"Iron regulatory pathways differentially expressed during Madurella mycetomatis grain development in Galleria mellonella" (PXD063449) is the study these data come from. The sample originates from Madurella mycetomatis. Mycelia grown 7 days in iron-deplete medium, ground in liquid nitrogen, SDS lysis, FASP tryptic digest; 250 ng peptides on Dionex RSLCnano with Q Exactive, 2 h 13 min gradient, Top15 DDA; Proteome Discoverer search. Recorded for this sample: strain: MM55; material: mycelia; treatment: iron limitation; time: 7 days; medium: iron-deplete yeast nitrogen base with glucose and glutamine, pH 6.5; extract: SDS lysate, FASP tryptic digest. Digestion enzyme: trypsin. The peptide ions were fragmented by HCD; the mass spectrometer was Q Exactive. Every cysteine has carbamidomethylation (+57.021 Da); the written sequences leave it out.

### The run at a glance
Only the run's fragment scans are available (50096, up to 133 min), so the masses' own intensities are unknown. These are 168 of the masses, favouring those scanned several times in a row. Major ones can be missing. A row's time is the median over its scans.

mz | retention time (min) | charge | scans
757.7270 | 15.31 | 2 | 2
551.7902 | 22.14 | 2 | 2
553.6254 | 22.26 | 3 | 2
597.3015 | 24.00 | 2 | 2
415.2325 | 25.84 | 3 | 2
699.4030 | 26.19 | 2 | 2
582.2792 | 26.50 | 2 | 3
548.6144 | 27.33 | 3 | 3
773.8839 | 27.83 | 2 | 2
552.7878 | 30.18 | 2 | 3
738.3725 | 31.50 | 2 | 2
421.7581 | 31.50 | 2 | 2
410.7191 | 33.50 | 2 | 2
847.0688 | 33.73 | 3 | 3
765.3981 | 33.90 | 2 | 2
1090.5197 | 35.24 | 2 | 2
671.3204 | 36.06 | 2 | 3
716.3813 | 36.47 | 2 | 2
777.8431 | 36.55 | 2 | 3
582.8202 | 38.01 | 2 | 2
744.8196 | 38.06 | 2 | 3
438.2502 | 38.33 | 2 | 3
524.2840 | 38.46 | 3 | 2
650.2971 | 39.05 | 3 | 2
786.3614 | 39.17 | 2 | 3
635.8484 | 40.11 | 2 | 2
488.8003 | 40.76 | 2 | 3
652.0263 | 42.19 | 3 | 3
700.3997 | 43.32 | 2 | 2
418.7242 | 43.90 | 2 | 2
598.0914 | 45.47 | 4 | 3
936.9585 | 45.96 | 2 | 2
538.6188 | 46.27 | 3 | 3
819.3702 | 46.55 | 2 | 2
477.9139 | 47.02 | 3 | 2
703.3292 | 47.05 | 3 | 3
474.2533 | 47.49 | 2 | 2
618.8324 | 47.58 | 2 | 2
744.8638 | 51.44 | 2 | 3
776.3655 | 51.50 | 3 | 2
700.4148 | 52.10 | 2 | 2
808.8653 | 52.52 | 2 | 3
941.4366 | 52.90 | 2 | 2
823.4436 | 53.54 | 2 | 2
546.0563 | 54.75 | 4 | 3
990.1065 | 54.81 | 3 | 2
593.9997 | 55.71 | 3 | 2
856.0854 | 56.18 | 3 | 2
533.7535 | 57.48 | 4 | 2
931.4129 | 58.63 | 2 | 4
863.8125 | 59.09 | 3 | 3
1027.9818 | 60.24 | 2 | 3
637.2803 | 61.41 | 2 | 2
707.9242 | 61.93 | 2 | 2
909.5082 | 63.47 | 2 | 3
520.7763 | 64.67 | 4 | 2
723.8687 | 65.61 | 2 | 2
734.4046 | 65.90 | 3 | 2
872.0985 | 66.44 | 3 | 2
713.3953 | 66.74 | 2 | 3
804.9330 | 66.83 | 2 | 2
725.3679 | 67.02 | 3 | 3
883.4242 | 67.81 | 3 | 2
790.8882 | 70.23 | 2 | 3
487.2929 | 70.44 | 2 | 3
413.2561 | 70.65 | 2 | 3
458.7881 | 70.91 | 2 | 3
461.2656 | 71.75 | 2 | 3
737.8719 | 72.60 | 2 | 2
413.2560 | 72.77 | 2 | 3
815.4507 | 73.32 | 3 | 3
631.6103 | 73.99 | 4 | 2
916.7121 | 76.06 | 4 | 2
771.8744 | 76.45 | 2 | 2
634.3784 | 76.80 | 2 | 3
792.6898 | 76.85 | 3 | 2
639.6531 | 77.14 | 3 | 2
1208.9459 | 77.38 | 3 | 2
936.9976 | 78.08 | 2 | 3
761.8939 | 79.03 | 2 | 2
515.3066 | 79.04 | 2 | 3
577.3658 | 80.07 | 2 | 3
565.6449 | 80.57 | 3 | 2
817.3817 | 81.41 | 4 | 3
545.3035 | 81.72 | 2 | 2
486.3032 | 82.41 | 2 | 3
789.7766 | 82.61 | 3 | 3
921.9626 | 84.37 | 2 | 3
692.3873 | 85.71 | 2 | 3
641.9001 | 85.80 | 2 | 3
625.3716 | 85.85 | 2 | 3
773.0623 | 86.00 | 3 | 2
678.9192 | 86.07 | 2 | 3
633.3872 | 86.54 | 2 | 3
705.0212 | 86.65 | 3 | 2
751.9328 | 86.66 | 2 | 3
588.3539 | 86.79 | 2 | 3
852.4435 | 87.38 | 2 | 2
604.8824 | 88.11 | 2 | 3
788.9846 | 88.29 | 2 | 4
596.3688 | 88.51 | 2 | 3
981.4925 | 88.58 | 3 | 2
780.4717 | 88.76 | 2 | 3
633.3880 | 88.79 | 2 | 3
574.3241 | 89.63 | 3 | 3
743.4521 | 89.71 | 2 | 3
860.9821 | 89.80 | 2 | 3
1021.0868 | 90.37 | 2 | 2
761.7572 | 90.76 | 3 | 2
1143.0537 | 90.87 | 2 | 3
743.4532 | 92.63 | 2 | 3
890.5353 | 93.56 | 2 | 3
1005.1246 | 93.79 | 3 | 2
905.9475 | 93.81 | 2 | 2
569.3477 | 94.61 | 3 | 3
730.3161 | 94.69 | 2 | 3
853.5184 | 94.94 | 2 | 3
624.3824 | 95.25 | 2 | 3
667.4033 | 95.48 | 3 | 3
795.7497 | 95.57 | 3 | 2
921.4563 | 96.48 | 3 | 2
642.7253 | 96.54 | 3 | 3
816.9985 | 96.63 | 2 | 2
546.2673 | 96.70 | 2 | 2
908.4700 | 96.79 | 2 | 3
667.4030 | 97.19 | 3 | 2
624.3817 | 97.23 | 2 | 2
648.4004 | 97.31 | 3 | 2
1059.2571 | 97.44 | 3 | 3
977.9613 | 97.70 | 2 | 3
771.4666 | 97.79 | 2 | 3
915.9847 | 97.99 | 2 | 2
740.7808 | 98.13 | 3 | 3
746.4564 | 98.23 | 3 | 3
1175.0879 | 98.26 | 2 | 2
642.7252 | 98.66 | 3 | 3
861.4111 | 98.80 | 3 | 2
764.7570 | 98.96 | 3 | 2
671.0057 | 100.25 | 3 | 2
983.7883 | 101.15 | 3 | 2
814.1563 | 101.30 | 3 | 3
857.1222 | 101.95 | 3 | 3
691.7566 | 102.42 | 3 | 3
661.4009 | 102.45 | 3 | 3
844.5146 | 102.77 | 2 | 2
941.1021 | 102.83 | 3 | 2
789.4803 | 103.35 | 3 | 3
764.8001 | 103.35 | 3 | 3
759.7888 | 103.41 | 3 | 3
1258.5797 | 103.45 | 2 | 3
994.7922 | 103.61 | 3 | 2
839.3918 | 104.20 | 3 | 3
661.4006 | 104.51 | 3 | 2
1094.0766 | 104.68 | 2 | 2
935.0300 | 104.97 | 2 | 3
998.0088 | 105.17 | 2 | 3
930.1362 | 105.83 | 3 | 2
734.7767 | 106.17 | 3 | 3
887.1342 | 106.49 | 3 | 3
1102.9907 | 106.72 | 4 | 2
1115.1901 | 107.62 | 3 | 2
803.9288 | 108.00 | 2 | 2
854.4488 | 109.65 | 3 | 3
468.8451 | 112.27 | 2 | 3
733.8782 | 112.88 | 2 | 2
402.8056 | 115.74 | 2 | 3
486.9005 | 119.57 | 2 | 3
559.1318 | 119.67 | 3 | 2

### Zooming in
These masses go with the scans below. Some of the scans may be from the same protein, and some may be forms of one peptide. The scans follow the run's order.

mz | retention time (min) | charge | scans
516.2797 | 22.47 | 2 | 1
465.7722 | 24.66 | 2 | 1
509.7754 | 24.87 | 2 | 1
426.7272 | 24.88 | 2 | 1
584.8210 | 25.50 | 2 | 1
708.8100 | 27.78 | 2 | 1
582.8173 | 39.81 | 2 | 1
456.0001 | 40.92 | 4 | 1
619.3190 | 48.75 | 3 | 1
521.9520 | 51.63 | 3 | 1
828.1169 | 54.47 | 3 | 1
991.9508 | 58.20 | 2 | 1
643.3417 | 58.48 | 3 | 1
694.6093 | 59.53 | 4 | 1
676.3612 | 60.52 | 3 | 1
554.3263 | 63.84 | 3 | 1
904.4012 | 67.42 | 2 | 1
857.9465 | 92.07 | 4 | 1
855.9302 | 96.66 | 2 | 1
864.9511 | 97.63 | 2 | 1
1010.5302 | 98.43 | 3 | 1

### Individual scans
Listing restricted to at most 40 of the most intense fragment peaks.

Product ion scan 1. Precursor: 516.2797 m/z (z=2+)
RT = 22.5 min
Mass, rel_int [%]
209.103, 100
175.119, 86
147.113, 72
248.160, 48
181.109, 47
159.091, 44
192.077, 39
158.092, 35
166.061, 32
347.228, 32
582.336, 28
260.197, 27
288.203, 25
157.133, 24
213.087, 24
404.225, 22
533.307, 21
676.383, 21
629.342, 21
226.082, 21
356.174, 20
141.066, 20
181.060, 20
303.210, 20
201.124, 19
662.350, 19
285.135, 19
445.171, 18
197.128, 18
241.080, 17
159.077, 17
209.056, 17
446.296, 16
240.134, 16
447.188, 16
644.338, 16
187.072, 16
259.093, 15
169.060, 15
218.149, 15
Rank 1: AHFTESVLK (firm)
From: Pre-mRNA-splicing factor cwf10 (MMYC01_209202, A0A175VPY2)
Matched peaks: y1 at 147.113, a2 at 181.109, b2 at 209.103, y2 at 260.197, b3 at 356.174, y4 at 446.296, y6 at 676.383

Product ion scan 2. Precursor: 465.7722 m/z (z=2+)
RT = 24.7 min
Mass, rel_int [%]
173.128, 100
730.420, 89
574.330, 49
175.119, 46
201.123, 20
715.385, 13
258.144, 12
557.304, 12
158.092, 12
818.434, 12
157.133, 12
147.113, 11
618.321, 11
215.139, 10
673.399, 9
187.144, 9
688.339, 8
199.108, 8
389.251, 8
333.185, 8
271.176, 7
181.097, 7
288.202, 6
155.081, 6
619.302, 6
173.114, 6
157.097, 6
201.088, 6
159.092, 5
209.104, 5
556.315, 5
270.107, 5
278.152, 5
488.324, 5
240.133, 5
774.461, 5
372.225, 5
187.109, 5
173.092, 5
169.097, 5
Rank 1: SLGVGQTIR (firm)
From: NADH-cytochrome b5 reductase (MMYC01_205083, A0A175W3S3)
Matched peaks: internal GV at 157.097, y1-NH3 at 158.092, a2 at 173.128, y1 at 175.119, internal TI-CO at 187.144, b2 at 201.123, internal TI at 215.139, b3-H2O at 240.133, b3 at 258.144, y2-NH3 at 271.176, y2 at 288.202, y3-NH3 at 372.225, y3 at 389.251, y5-H2O at 556.315, y5-NH3 at 557.304, y5 at 574.330, y6 at 673.399, y7 at 730.420

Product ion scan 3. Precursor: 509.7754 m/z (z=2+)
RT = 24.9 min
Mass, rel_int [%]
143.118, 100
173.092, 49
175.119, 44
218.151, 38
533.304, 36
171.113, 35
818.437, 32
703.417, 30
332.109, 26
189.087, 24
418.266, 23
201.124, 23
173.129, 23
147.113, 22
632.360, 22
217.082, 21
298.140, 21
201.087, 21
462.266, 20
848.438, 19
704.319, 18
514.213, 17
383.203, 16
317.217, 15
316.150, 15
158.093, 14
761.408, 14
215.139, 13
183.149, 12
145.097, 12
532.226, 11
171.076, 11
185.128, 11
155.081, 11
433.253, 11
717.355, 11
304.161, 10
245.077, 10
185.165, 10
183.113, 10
Rank 1: GLSEDVTVAK (firm)
From: Pre-mRNA-splicing factor cwf10 (MMYC01_209202, A0A175VPY2)
Matched peaks: a2 at 143.118, y1 at 147.113, b2 at 171.113, y2-NH3 at 201.124, y2 at 218.151, internal DVT-H2O at 298.140, internal DVT at 316.150, y3 at 317.217, internal SED at 332.109, y4 at 418.266, y6 at 632.360, y7 at 761.408, y8 at 848.438

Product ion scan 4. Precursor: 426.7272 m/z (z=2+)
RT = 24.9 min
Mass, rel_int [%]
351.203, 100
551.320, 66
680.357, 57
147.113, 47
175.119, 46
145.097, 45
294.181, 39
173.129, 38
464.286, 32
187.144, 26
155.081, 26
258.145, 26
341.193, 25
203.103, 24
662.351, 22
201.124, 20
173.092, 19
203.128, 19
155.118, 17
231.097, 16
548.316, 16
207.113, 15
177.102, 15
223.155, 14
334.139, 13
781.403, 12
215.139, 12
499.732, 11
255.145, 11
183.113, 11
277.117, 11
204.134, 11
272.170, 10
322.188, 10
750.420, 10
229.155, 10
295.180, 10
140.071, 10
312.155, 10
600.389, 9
Rank 1: ATESLGFK (firm)
From: NADH-cytochrome b5 reductase (MMYC01_205083, A0A175W3S3)
Matched peaks: a2 at 145.097, y1 at 147.113, b2-H2O at 155.081, b2 at 173.092, internal SL-CO at 173.129, internal SL-H2O at 183.113, internal SL at 201.124, internal TE-CO at 203.103, internal TE at 231.097, internal SLG at 258.145, y2 at 294.181, y3 at 351.203, y4 at 464.286, y5 at 551.320, y6-H2O at 662.351, y6 at 680.357, y7 at 781.403

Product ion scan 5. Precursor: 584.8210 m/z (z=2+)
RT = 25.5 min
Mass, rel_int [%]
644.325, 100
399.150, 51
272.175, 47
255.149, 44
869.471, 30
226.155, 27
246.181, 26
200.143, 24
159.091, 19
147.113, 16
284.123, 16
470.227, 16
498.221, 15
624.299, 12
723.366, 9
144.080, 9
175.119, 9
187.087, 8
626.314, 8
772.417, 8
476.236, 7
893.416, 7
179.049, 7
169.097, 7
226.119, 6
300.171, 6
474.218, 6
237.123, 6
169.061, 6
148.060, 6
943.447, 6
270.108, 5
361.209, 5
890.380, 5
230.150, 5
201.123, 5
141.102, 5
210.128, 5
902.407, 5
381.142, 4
Rank 1: WLPKPADDVK (firm)
From: NADH-cytochrome b5 reductase (MMYC01_205083, A0A175W3S3)
Matched peaks: internal PA-CO at 141.102, y1 at 147.113, immonium W at 159.091, internal PA at 169.097, internal PK at 226.155, y2 at 246.181, a2 at 272.175, internal PAD at 284.123, b2 at 300.171, y3 at 361.209, internal PADD at 399.150, y4 at 476.236, internal PADDV at 498.221, internal PKPADD at 624.299, y6-H2O at 626.314, y6 at 644.325, y7 at 772.417, y8 at 869.471

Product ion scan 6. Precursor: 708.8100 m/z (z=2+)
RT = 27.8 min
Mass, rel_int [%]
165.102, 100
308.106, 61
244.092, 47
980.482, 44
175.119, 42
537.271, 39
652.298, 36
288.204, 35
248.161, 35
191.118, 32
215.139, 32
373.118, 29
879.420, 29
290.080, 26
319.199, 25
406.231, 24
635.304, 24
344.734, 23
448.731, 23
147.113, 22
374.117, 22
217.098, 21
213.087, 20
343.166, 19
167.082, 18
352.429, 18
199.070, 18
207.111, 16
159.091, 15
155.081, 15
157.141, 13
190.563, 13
Rank 1: FCETVQDMSATK (firm)
From: Pre-mRNA-splicing factor cwf10 (MMYC01_209202, A0A175VPY2)
Matched peaks: y1 at 147.113, y2 at 248.161, b2 at 308.106, y3 at 319.199, y4 at 406.231, y5 at 537.271, y6 at 652.298, y8 at 879.420, y9 at 980.482

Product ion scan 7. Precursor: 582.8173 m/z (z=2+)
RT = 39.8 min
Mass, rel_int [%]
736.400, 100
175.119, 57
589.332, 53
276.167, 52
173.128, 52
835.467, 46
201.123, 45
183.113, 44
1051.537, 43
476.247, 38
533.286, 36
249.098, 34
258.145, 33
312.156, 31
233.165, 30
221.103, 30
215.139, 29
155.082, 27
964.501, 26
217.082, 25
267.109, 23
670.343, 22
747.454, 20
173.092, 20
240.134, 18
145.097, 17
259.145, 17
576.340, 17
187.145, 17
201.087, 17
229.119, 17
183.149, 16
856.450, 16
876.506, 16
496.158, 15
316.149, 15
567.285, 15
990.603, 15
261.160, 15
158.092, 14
Rank 1: ISEVFIAETR (firm)
From: Pre-mRNA-splicing factor cwf10 (MMYC01_209202, A0A175VPY2)
Matched peaks: y1-NH3 at 158.092, internal AE-CO at 173.092, a2 at 173.128, y1 at 175.119, b2-H2O at 183.113, internal AE at 201.087, b2 at 201.123, internal SE at 217.082, internal EV at 229.119, internal FI-CO at 233.165, internal FI at 261.160, y2 at 276.167, b3-H2O at 312.156, internal SEV at 316.149, y4 at 476.247, y5 at 589.332, y6 at 736.400, y7 at 835.467, y9 at 1051.537

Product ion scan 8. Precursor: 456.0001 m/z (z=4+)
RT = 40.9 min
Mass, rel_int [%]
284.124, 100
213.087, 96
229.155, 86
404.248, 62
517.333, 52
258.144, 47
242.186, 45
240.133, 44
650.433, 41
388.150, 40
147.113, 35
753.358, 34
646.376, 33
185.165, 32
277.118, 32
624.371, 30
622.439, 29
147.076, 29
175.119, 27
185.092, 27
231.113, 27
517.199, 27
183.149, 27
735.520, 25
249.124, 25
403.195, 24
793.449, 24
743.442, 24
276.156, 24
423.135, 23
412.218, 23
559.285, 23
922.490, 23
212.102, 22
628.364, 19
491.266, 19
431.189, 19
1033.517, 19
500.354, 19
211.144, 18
Rank 1: VLKPDAFQEFELKEK (firm)
From: NADH-cytochrome b5 reductase (MMYC01_205083, A0A175W3S3)
Matched peaks: y1 at 147.113, a2 at 185.165, b4-NH3 2+ at 211.144, y2-H2O at 258.144, y2 at 276.156, internal PDA at 284.124, y3 at 404.248, internal KPDA at 412.218, internal PDAF at 431.189, y4 at 517.333, b6 at 624.371, y5-H2O at 628.364, y5 at 646.376, y6 at 793.449, y7 at 922.490, y8-NH3 at 1033.517

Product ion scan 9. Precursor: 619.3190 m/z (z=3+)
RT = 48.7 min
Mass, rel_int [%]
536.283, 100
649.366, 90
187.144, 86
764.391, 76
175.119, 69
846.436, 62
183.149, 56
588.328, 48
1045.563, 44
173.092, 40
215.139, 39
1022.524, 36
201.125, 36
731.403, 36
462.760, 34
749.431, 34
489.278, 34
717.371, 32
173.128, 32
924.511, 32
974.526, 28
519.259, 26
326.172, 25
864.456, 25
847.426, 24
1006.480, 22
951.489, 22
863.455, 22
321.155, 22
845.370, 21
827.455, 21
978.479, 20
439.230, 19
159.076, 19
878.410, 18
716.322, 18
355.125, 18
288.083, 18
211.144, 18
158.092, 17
Rank 1: AEPLDDGIAKDIESGAVR (good)
From: Pre-mRNA-splicing factor cwf10 (MMYC01_209202, A0A175VPY2)
Matched peaks: y1-NH3 at 158.092, a2 at 173.092, y1 at 175.119, internal DDG at 288.083, internal PLD at 326.172, y5 at 489.278, y7 at 731.403, y8 at 846.436, y9 at 974.526, y10 at 1045.563

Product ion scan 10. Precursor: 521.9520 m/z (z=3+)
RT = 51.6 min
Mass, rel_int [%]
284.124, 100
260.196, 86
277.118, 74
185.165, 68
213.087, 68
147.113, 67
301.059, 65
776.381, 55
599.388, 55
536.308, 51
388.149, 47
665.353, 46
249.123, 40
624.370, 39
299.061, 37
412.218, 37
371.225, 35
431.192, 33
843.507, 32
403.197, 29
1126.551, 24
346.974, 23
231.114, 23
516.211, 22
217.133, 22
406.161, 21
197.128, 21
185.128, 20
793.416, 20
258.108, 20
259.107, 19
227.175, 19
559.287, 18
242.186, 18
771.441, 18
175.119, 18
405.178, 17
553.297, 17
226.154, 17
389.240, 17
Compared with scan 8, the neutral mass is about 257.14 Da lighter. Recurring here: that scan's b6 and y1. Moved by the same mass: scan 8's y4 to 260.196 (y2 here), y5 to 389.240 (y3 here), y6 to 536.308 (y4 here), y7 to 665.353 (y5 here).
Rank 1: VLKPDAFQEFELK (firm)
From: NADH-cytochrome b5 reductase (MMYC01_205083, A0A175W3S3)
Matched peaks: y1 at 147.113, a2 at 185.165, y2-H2O at 242.186, y2 at 260.196, internal PDA at 284.124, y3-H2O at 371.225, internal EFE-H2O at 388.149, y3 at 389.240, internal FQE at 405.178, internal EFE at 406.161, internal KPDA at 412.218, internal PDAF at 431.192, y4 at 536.308, b6 at 624.370, y5 at 665.353, b7 at 771.441, y6-NH3 at 776.381, y6 at 793.416, y9 at 1126.551

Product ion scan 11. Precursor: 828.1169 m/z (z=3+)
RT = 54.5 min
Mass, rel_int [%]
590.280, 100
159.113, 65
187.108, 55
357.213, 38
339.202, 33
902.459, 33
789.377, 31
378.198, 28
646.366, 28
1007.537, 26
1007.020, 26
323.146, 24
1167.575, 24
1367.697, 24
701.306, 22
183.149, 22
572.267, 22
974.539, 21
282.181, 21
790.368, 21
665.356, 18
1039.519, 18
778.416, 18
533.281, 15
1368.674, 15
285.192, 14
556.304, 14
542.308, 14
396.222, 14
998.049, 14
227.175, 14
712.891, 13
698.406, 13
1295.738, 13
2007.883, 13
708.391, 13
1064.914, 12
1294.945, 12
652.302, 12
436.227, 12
Rank 1: SVLGLPIGQHISIGAHLAQPDGSSK (good)
From: NADH-cytochrome b5 reductase (MMYC01_205083, A0A175W3S3)
Matched peaks: a2 at 159.113, b2 at 187.108, b3-H2O at 282.181, internal GQH at 323.146, b4-H2O at 339.202, b4 at 357.213, y4 at 378.198, internal PIGQ at 396.222, internal PIGQH at 533.281, y6-H2O at 572.267, y6 at 590.280, internal PIGQHI at 646.366, y7-NH3 at 701.306, y8 at 789.377, y9 at 902.459, y20 2+ at 1007.020, y10 at 1039.519, y12 at 1167.575, y14 at 1367.697

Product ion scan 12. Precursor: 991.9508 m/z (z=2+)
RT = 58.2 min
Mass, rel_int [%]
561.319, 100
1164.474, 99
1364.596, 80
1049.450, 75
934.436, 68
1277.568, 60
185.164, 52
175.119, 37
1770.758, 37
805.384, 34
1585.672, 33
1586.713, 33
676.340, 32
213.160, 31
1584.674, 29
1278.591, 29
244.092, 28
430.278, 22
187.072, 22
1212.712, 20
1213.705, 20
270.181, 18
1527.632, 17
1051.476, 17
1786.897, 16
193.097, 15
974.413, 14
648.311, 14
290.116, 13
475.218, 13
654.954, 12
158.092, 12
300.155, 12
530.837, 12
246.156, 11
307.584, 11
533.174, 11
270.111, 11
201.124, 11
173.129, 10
Rank 1: VLGEGYSIDDEEDMALAR (firm)
From: Pre-mRNA-splicing factor cwf10 (MMYC01_209202, A0A175VPY2)
Matched peaks: y1-NH3 at 158.092, internal SI-CO at 173.129, y1 at 175.119, a2 at 185.164, internal GE at 187.072, internal SI at 201.124, b2 at 213.160, internal GEG at 244.092, y2 at 246.156, b3 at 270.181, internal LGE at 300.155, y4 at 430.278, y5 at 561.319, y6 at 676.340, y7 at 805.384, b9 at 934.436, y9 at 1049.450, y10 at 1164.474, y11 at 1277.568, y12 at 1364.596, y14 at 1584.674, y14 isotope at 1585.672, y16 at 1770.758

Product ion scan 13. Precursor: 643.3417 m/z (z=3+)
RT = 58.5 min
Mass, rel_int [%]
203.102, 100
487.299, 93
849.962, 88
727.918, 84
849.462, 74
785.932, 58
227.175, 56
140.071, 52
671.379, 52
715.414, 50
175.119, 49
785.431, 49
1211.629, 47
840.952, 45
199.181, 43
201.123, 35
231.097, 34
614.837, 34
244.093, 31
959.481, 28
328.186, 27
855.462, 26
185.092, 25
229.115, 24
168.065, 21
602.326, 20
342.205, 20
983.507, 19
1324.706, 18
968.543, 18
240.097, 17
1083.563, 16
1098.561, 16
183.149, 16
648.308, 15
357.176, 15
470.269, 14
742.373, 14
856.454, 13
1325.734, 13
Rank 1: TEQDILLREDLDQLAR (firm)
From: NADH-cytochrome b5 reductase (MMYC01_205083, A0A175W3S3)
Matched peaks: y1 at 175.119, internal IL-CO at 199.181, a2 at 203.102, internal IL at 227.175, b2 at 231.097, internal QD at 244.093, internal DIL at 342.205, internal QDI at 357.176, y4-NH3 at 470.269, y4 at 487.299, y5 at 602.326, y10 2+ at 614.837, y11 2+ at 671.379, y6 at 715.414, y12 2+ at 727.918, y13 2+ at 785.431, y13 2+ isotope at 785.932, y14-NH3 2+ at 840.952, y14 2+ at 849.462, y14 2+ isotope at 849.962, y8 at 959.481, y10-NH3 at 1211.629

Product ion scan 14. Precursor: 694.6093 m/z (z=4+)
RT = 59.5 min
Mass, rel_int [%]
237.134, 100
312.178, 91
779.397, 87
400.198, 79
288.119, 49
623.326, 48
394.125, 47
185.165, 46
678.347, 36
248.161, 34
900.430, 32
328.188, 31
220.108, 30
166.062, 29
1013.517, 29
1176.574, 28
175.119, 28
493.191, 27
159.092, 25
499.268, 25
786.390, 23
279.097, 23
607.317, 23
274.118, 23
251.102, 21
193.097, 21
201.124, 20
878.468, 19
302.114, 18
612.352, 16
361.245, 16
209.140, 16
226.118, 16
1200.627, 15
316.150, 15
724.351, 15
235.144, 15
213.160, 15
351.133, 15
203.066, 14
Rank 1: VHYVLDKPPAGWTGGVGYVTADMITK (good)
From: NADH-cytochrome b5 reductase (MMYC01_205083, A0A175W3S3)
Matched peaks: immonium W at 159.092, a2 at 209.140, internal PAG at 226.118, b2 at 237.134, y2 at 248.161, internal TAD at 288.119, internal VLD at 328.188, y3 at 361.245, b3 at 400.198, b4 at 499.268, y5 at 607.317, b5 at 612.352, y6 at 678.347, y7 at 779.397, y8 at 878.468

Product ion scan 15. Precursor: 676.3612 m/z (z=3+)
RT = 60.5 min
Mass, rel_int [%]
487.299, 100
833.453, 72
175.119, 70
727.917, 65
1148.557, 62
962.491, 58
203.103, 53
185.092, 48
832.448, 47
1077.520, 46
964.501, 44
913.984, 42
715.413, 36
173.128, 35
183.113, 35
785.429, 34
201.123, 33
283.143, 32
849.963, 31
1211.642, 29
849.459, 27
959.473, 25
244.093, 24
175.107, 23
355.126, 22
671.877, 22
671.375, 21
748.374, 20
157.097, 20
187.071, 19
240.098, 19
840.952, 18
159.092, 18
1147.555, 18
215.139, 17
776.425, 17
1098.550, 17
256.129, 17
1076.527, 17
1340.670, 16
Relative to scan 13, this peptide measures about 99.06 Da heavier. The peaks in common include scan 13's y1, y4, y6, y8, y11 2+, y12 2+, y13 2+ and y14 2+.
Rank 1: VTEQDILLREDLDQLAR (firm)
From: NADH-cytochrome b5 reductase (MMYC01_205083, A0A175W3S3)
Matched peaks: a2 at 173.128, y1 at 175.119, b2-H2O at 183.113, b2 at 201.123, internal QD at 244.093, y4 at 487.299, y11 2+ at 671.375, y11 2+ isotope at 671.877, y6 at 715.413, y12 2+ at 727.917, y13-H2O 2+ at 776.425, y13 2+ at 785.429, y14-NH3 2+ at 840.952, y14 2+ at 849.459, y14 2+ isotope at 849.963, y15 2+ at 913.984, y8 at 959.473, y16 2+ at 964.501, y9-NH3 at 1098.550, y10-NH3 at 1211.642

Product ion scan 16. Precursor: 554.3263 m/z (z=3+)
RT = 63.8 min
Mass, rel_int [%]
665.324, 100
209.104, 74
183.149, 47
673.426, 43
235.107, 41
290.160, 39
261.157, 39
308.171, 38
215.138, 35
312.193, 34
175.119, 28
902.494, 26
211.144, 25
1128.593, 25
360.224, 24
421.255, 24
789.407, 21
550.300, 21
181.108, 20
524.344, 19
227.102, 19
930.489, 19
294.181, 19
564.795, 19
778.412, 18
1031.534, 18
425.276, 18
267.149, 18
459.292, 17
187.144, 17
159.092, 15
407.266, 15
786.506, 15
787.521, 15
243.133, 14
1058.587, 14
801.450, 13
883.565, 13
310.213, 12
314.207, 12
Rank 1: HAVLEDIPLTLVVNK (firm)
From: Pre-mRNA-splicing factor cwf10 (MMYC01_209202, A0A175VPY2)
Matched peaks: a2 at 181.108, internal IP-CO at 183.149, internal LT-CO at 187.144, b2 at 209.104, internal IP at 211.144, internal LT at 215.138, internal LE at 243.133, y2 at 261.157, b3-H2O at 290.160, internal PLT-H2O at 294.181, b3 at 308.171, internal PLT at 312.193, internal TLV at 314.207, y3 at 360.224, b4 at 421.255, internal IPLT at 425.276, y4 at 459.292, internal PLTLV at 524.344, b5 at 550.300, b6 at 665.324, y6 at 673.426, b7 at 778.412, y7 at 786.506, y8 at 883.565

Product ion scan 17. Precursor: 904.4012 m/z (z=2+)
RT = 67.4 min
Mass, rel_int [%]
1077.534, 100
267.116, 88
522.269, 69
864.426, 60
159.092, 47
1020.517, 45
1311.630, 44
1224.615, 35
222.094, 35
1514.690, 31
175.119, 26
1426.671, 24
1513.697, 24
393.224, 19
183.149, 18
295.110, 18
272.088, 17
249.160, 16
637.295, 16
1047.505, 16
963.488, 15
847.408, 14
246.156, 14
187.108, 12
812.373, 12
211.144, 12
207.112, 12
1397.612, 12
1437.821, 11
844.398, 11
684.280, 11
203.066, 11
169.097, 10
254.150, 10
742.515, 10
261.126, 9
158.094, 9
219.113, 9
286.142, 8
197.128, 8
Rank 1: MYSDSFGGVNIDEFAR (firm)
From: Pre-mRNA-splicing factor cwf10 (MMYC01_209202, A0A175VPY2)
Matched peaks: y1-NH3 at 158.094, y1 at 175.119, internal SD at 203.066, internal FA at 219.113, y2 at 246.156, a2 at 267.116, b2 at 295.110, y3 at 393.224, y4 at 522.269, y5 at 637.295, y7-NH3 at 847.408, y7 at 864.426, y8 at 963.488, y9 at 1020.517, y10 at 1077.534, y11 at 1224.615, y12 at 1311.630, y13 at 1426.671, y14 at 1513.697, y14 isotope at 1514.690

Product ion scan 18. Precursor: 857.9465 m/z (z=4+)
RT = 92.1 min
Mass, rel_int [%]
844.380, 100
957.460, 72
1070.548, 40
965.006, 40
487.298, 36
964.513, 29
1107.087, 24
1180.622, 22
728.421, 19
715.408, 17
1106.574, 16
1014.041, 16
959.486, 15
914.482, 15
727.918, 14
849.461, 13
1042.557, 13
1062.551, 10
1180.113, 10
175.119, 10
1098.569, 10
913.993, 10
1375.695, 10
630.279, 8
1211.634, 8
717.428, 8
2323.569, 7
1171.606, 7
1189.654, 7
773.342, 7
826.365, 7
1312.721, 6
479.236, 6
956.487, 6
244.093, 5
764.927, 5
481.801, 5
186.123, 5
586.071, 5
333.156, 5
Compared with scan 15, the neutral mass is about 1401.70 Da heavier. Recurring here: scan 15's y1, y4, y6, y8, y12 2+, y14 2+, y15 2+ and y16 2+.
Rank 1: AGDRTEVDLIFANVTEQDILLREDLDQLAR (firm)
From: NADH-cytochrome b5 reductase (MMYC01_205083, A0A175W3S3)
Matched peaks: y1 at 175.119, b3 at 244.093, internal FAN at 333.156, b9 2+ at 479.236, y4 at 487.298, b6 at 630.279, y6 at 715.408, y12 2+ at 727.918, y12 2+ isotope at 728.421, b8-H2O at 826.365, b8 at 844.380, y14 2+ at 849.461, y15 2+ at 913.993, b9 at 957.460, y8 at 959.486, y16 2+ at 964.513, y16 2+ isotope at 965.006, y17 2+ at 1014.041, a10 at 1042.557, b10 at 1070.548, y19 2+ at 1106.574, y20-NH3 2+ at 1171.606, y20 2+ at 1180.113, y20 2+ isotope at 1180.622, y10-NH3 at 1211.634

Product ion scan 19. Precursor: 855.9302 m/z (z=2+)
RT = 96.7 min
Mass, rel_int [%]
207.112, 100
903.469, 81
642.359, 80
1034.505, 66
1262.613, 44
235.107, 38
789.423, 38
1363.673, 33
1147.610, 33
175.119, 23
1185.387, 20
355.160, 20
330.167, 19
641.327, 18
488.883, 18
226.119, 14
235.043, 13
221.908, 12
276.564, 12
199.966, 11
Rank 1: SFLTDLMNFPEQIR (firm)
From: Pre-mRNA-splicing factor cwf10 (MMYC01_209202, A0A175VPY2)
Matched peaks: y1 at 175.119, a2 at 207.112, b2 at 235.107, internal LTD at 330.167, internal PEQ at 355.160, y5 at 642.359, y6 at 789.423, y7 at 903.469, y8 at 1034.505, y9 at 1147.610, y10 at 1262.613, y11 at 1363.673

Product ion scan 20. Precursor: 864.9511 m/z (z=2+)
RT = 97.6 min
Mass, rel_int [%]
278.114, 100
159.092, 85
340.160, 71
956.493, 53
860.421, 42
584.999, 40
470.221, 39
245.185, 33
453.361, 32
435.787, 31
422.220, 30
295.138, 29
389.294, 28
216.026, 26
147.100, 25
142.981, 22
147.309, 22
Rank 1: YNIPTDGVPAGNWVLL (tentative)
From: Pre-mRNA-splicing factor cwf10 (MMYC01_209202, A0A175VPY2), if the peptide is right
Matched peaks: immonium W at 159.092, y2 at 245.185, b2 at 278.114, internal PAGN at 340.160, internal PTDGV at 470.221, b8 at 860.421

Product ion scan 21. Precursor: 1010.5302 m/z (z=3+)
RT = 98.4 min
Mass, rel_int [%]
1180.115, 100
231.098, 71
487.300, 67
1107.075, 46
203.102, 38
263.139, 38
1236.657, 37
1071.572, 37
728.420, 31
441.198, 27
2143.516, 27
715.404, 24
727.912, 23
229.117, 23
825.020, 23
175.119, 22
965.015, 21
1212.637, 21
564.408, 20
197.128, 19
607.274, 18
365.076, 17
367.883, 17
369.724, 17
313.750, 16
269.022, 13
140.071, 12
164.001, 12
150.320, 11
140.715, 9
Compared with scan 18, this peptide measures about 399.19 Da lighter. The peaks in common include scan 18's y1, y4, y6, y12 2+ and y20 2+. Moved by the same mass: that scan's b6 to 231.098 (b2 here).
Rank 1: TEVDLIFANVTEQDILLREDLDQLAR (good)
From: NADH-cytochrome b5 reductase (MMYC01_205083, A0A175W3S3)
Matched peaks: y1 at 175.119, a2 at 203.102, internal EV at 229.117, b2 at 231.098, y4 at 487.300, y6 at 715.404, y12 2+ at 727.912, y12 2+ isotope at 728.420, y20 2+ at 1180.115, y21 2+ at 1236.657

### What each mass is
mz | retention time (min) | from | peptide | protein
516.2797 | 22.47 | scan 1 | AHFTESVLK | Pre-mRNA-splicing factor cwf10 (A0A175VPY2)
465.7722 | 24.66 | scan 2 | SLGVGQTIR | NADH-cytochrome b5 reductase (A0A175W3S3)
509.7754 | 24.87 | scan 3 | GLSEDVTVAK | Pre-mRNA-splicing factor cwf10 (A0A175VPY2)
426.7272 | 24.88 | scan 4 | ATESLGFK | NADH-cytochrome b5 reductase (A0A175W3S3)
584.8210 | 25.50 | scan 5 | WLPKPADDVK | NADH-cytochrome b5 reductase (A0A175W3S3)
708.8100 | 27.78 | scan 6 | FCETVQDMSATK | Pre-mRNA-splicing factor cwf10 (A0A175VPY2)
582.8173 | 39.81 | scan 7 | ISEVFIAETR | Pre-mRNA-splicing factor cwf10 (A0A175VPY2)
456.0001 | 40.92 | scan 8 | VLKPDAFQEFELKEK | NADH-cytochrome b5 reductase (A0A175W3S3)
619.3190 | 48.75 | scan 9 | AEPLDDGIAKDIESGAVR | Pre-mRNA-splicing factor cwf10 (A0A175VPY2)
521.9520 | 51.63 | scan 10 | VLKPDAFQEFELK | NADH-cytochrome b5 reductase (A0A175W3S3)
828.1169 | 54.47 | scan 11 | SVLGLPIGQHISIGAHLAQPDGSSK | NADH-cytochrome b5 reductase (A0A175W3S3)
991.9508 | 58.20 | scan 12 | VLGEGYSIDDEEDMALAR | Pre-mRNA-splicing factor cwf10 (A0A175VPY2)
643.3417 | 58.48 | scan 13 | TEQDILLREDLDQLAR | NADH-cytochrome b5 reductase (A0A175W3S3)
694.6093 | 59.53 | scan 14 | VHYVLDKPPAGWTGGVGYVTADMITK | NADH-cytochrome b5 reductase (A0A175W3S3)
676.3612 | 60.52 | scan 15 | VTEQDILLREDLDQLAR | NADH-cytochrome b5 reductase (A0A175W3S3)
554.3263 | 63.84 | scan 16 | HAVLEDIPLTLVVNK | Pre-mRNA-splicing factor cwf10 (A0A175VPY2)
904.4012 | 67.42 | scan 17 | MYSDSFGGVNIDEFAR | Pre-mRNA-splicing factor cwf10 (A0A175VPY2)
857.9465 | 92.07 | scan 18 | AGDRTEVDLIFANVTEQDILLREDLDQLAR | NADH-cytochrome b5 reductase (A0A175W3S3)
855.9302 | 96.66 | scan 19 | SFLTDLMNFPEQIR | Pre-mRNA-splicing factor cwf10 (A0A175VPY2)
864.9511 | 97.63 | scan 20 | YNIPTDGVPAGNWVLL (uncertain) | Pre-mRNA-splicing factor cwf10 (A0A175VPY2), if the peptide is right
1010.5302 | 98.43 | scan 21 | TEVDLIFANVTEQDILLREDLDQLAR | NADH-cytochrome b5 reductase (A0A175W3S3)

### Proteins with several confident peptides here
- Scans 1, 3, 6, 7, 9, 12, 16, 17 and 19: 9 peptides of Pre-mRNA-splicing factor cwf10 (MMYC01_209202, A0A175VPY2). These scans cover residues 122-135, 257-271, 340-355, 523-550, 597-605, 678-689, 705-722 and 958-967 of its 986 residues. Scan 20 may belong here too.
- Scans 2, 4, 5, 8, 10, 11, 13, 14, 15, 18 and 21: 11 peptides of NADH-cytochrome b5 reductase (MMYC01_205083, A0A175W3S3). These scans cover residues 56-70, 89-113, 149-157, 200-229, 236-271 and 287-294 of its 309 residues.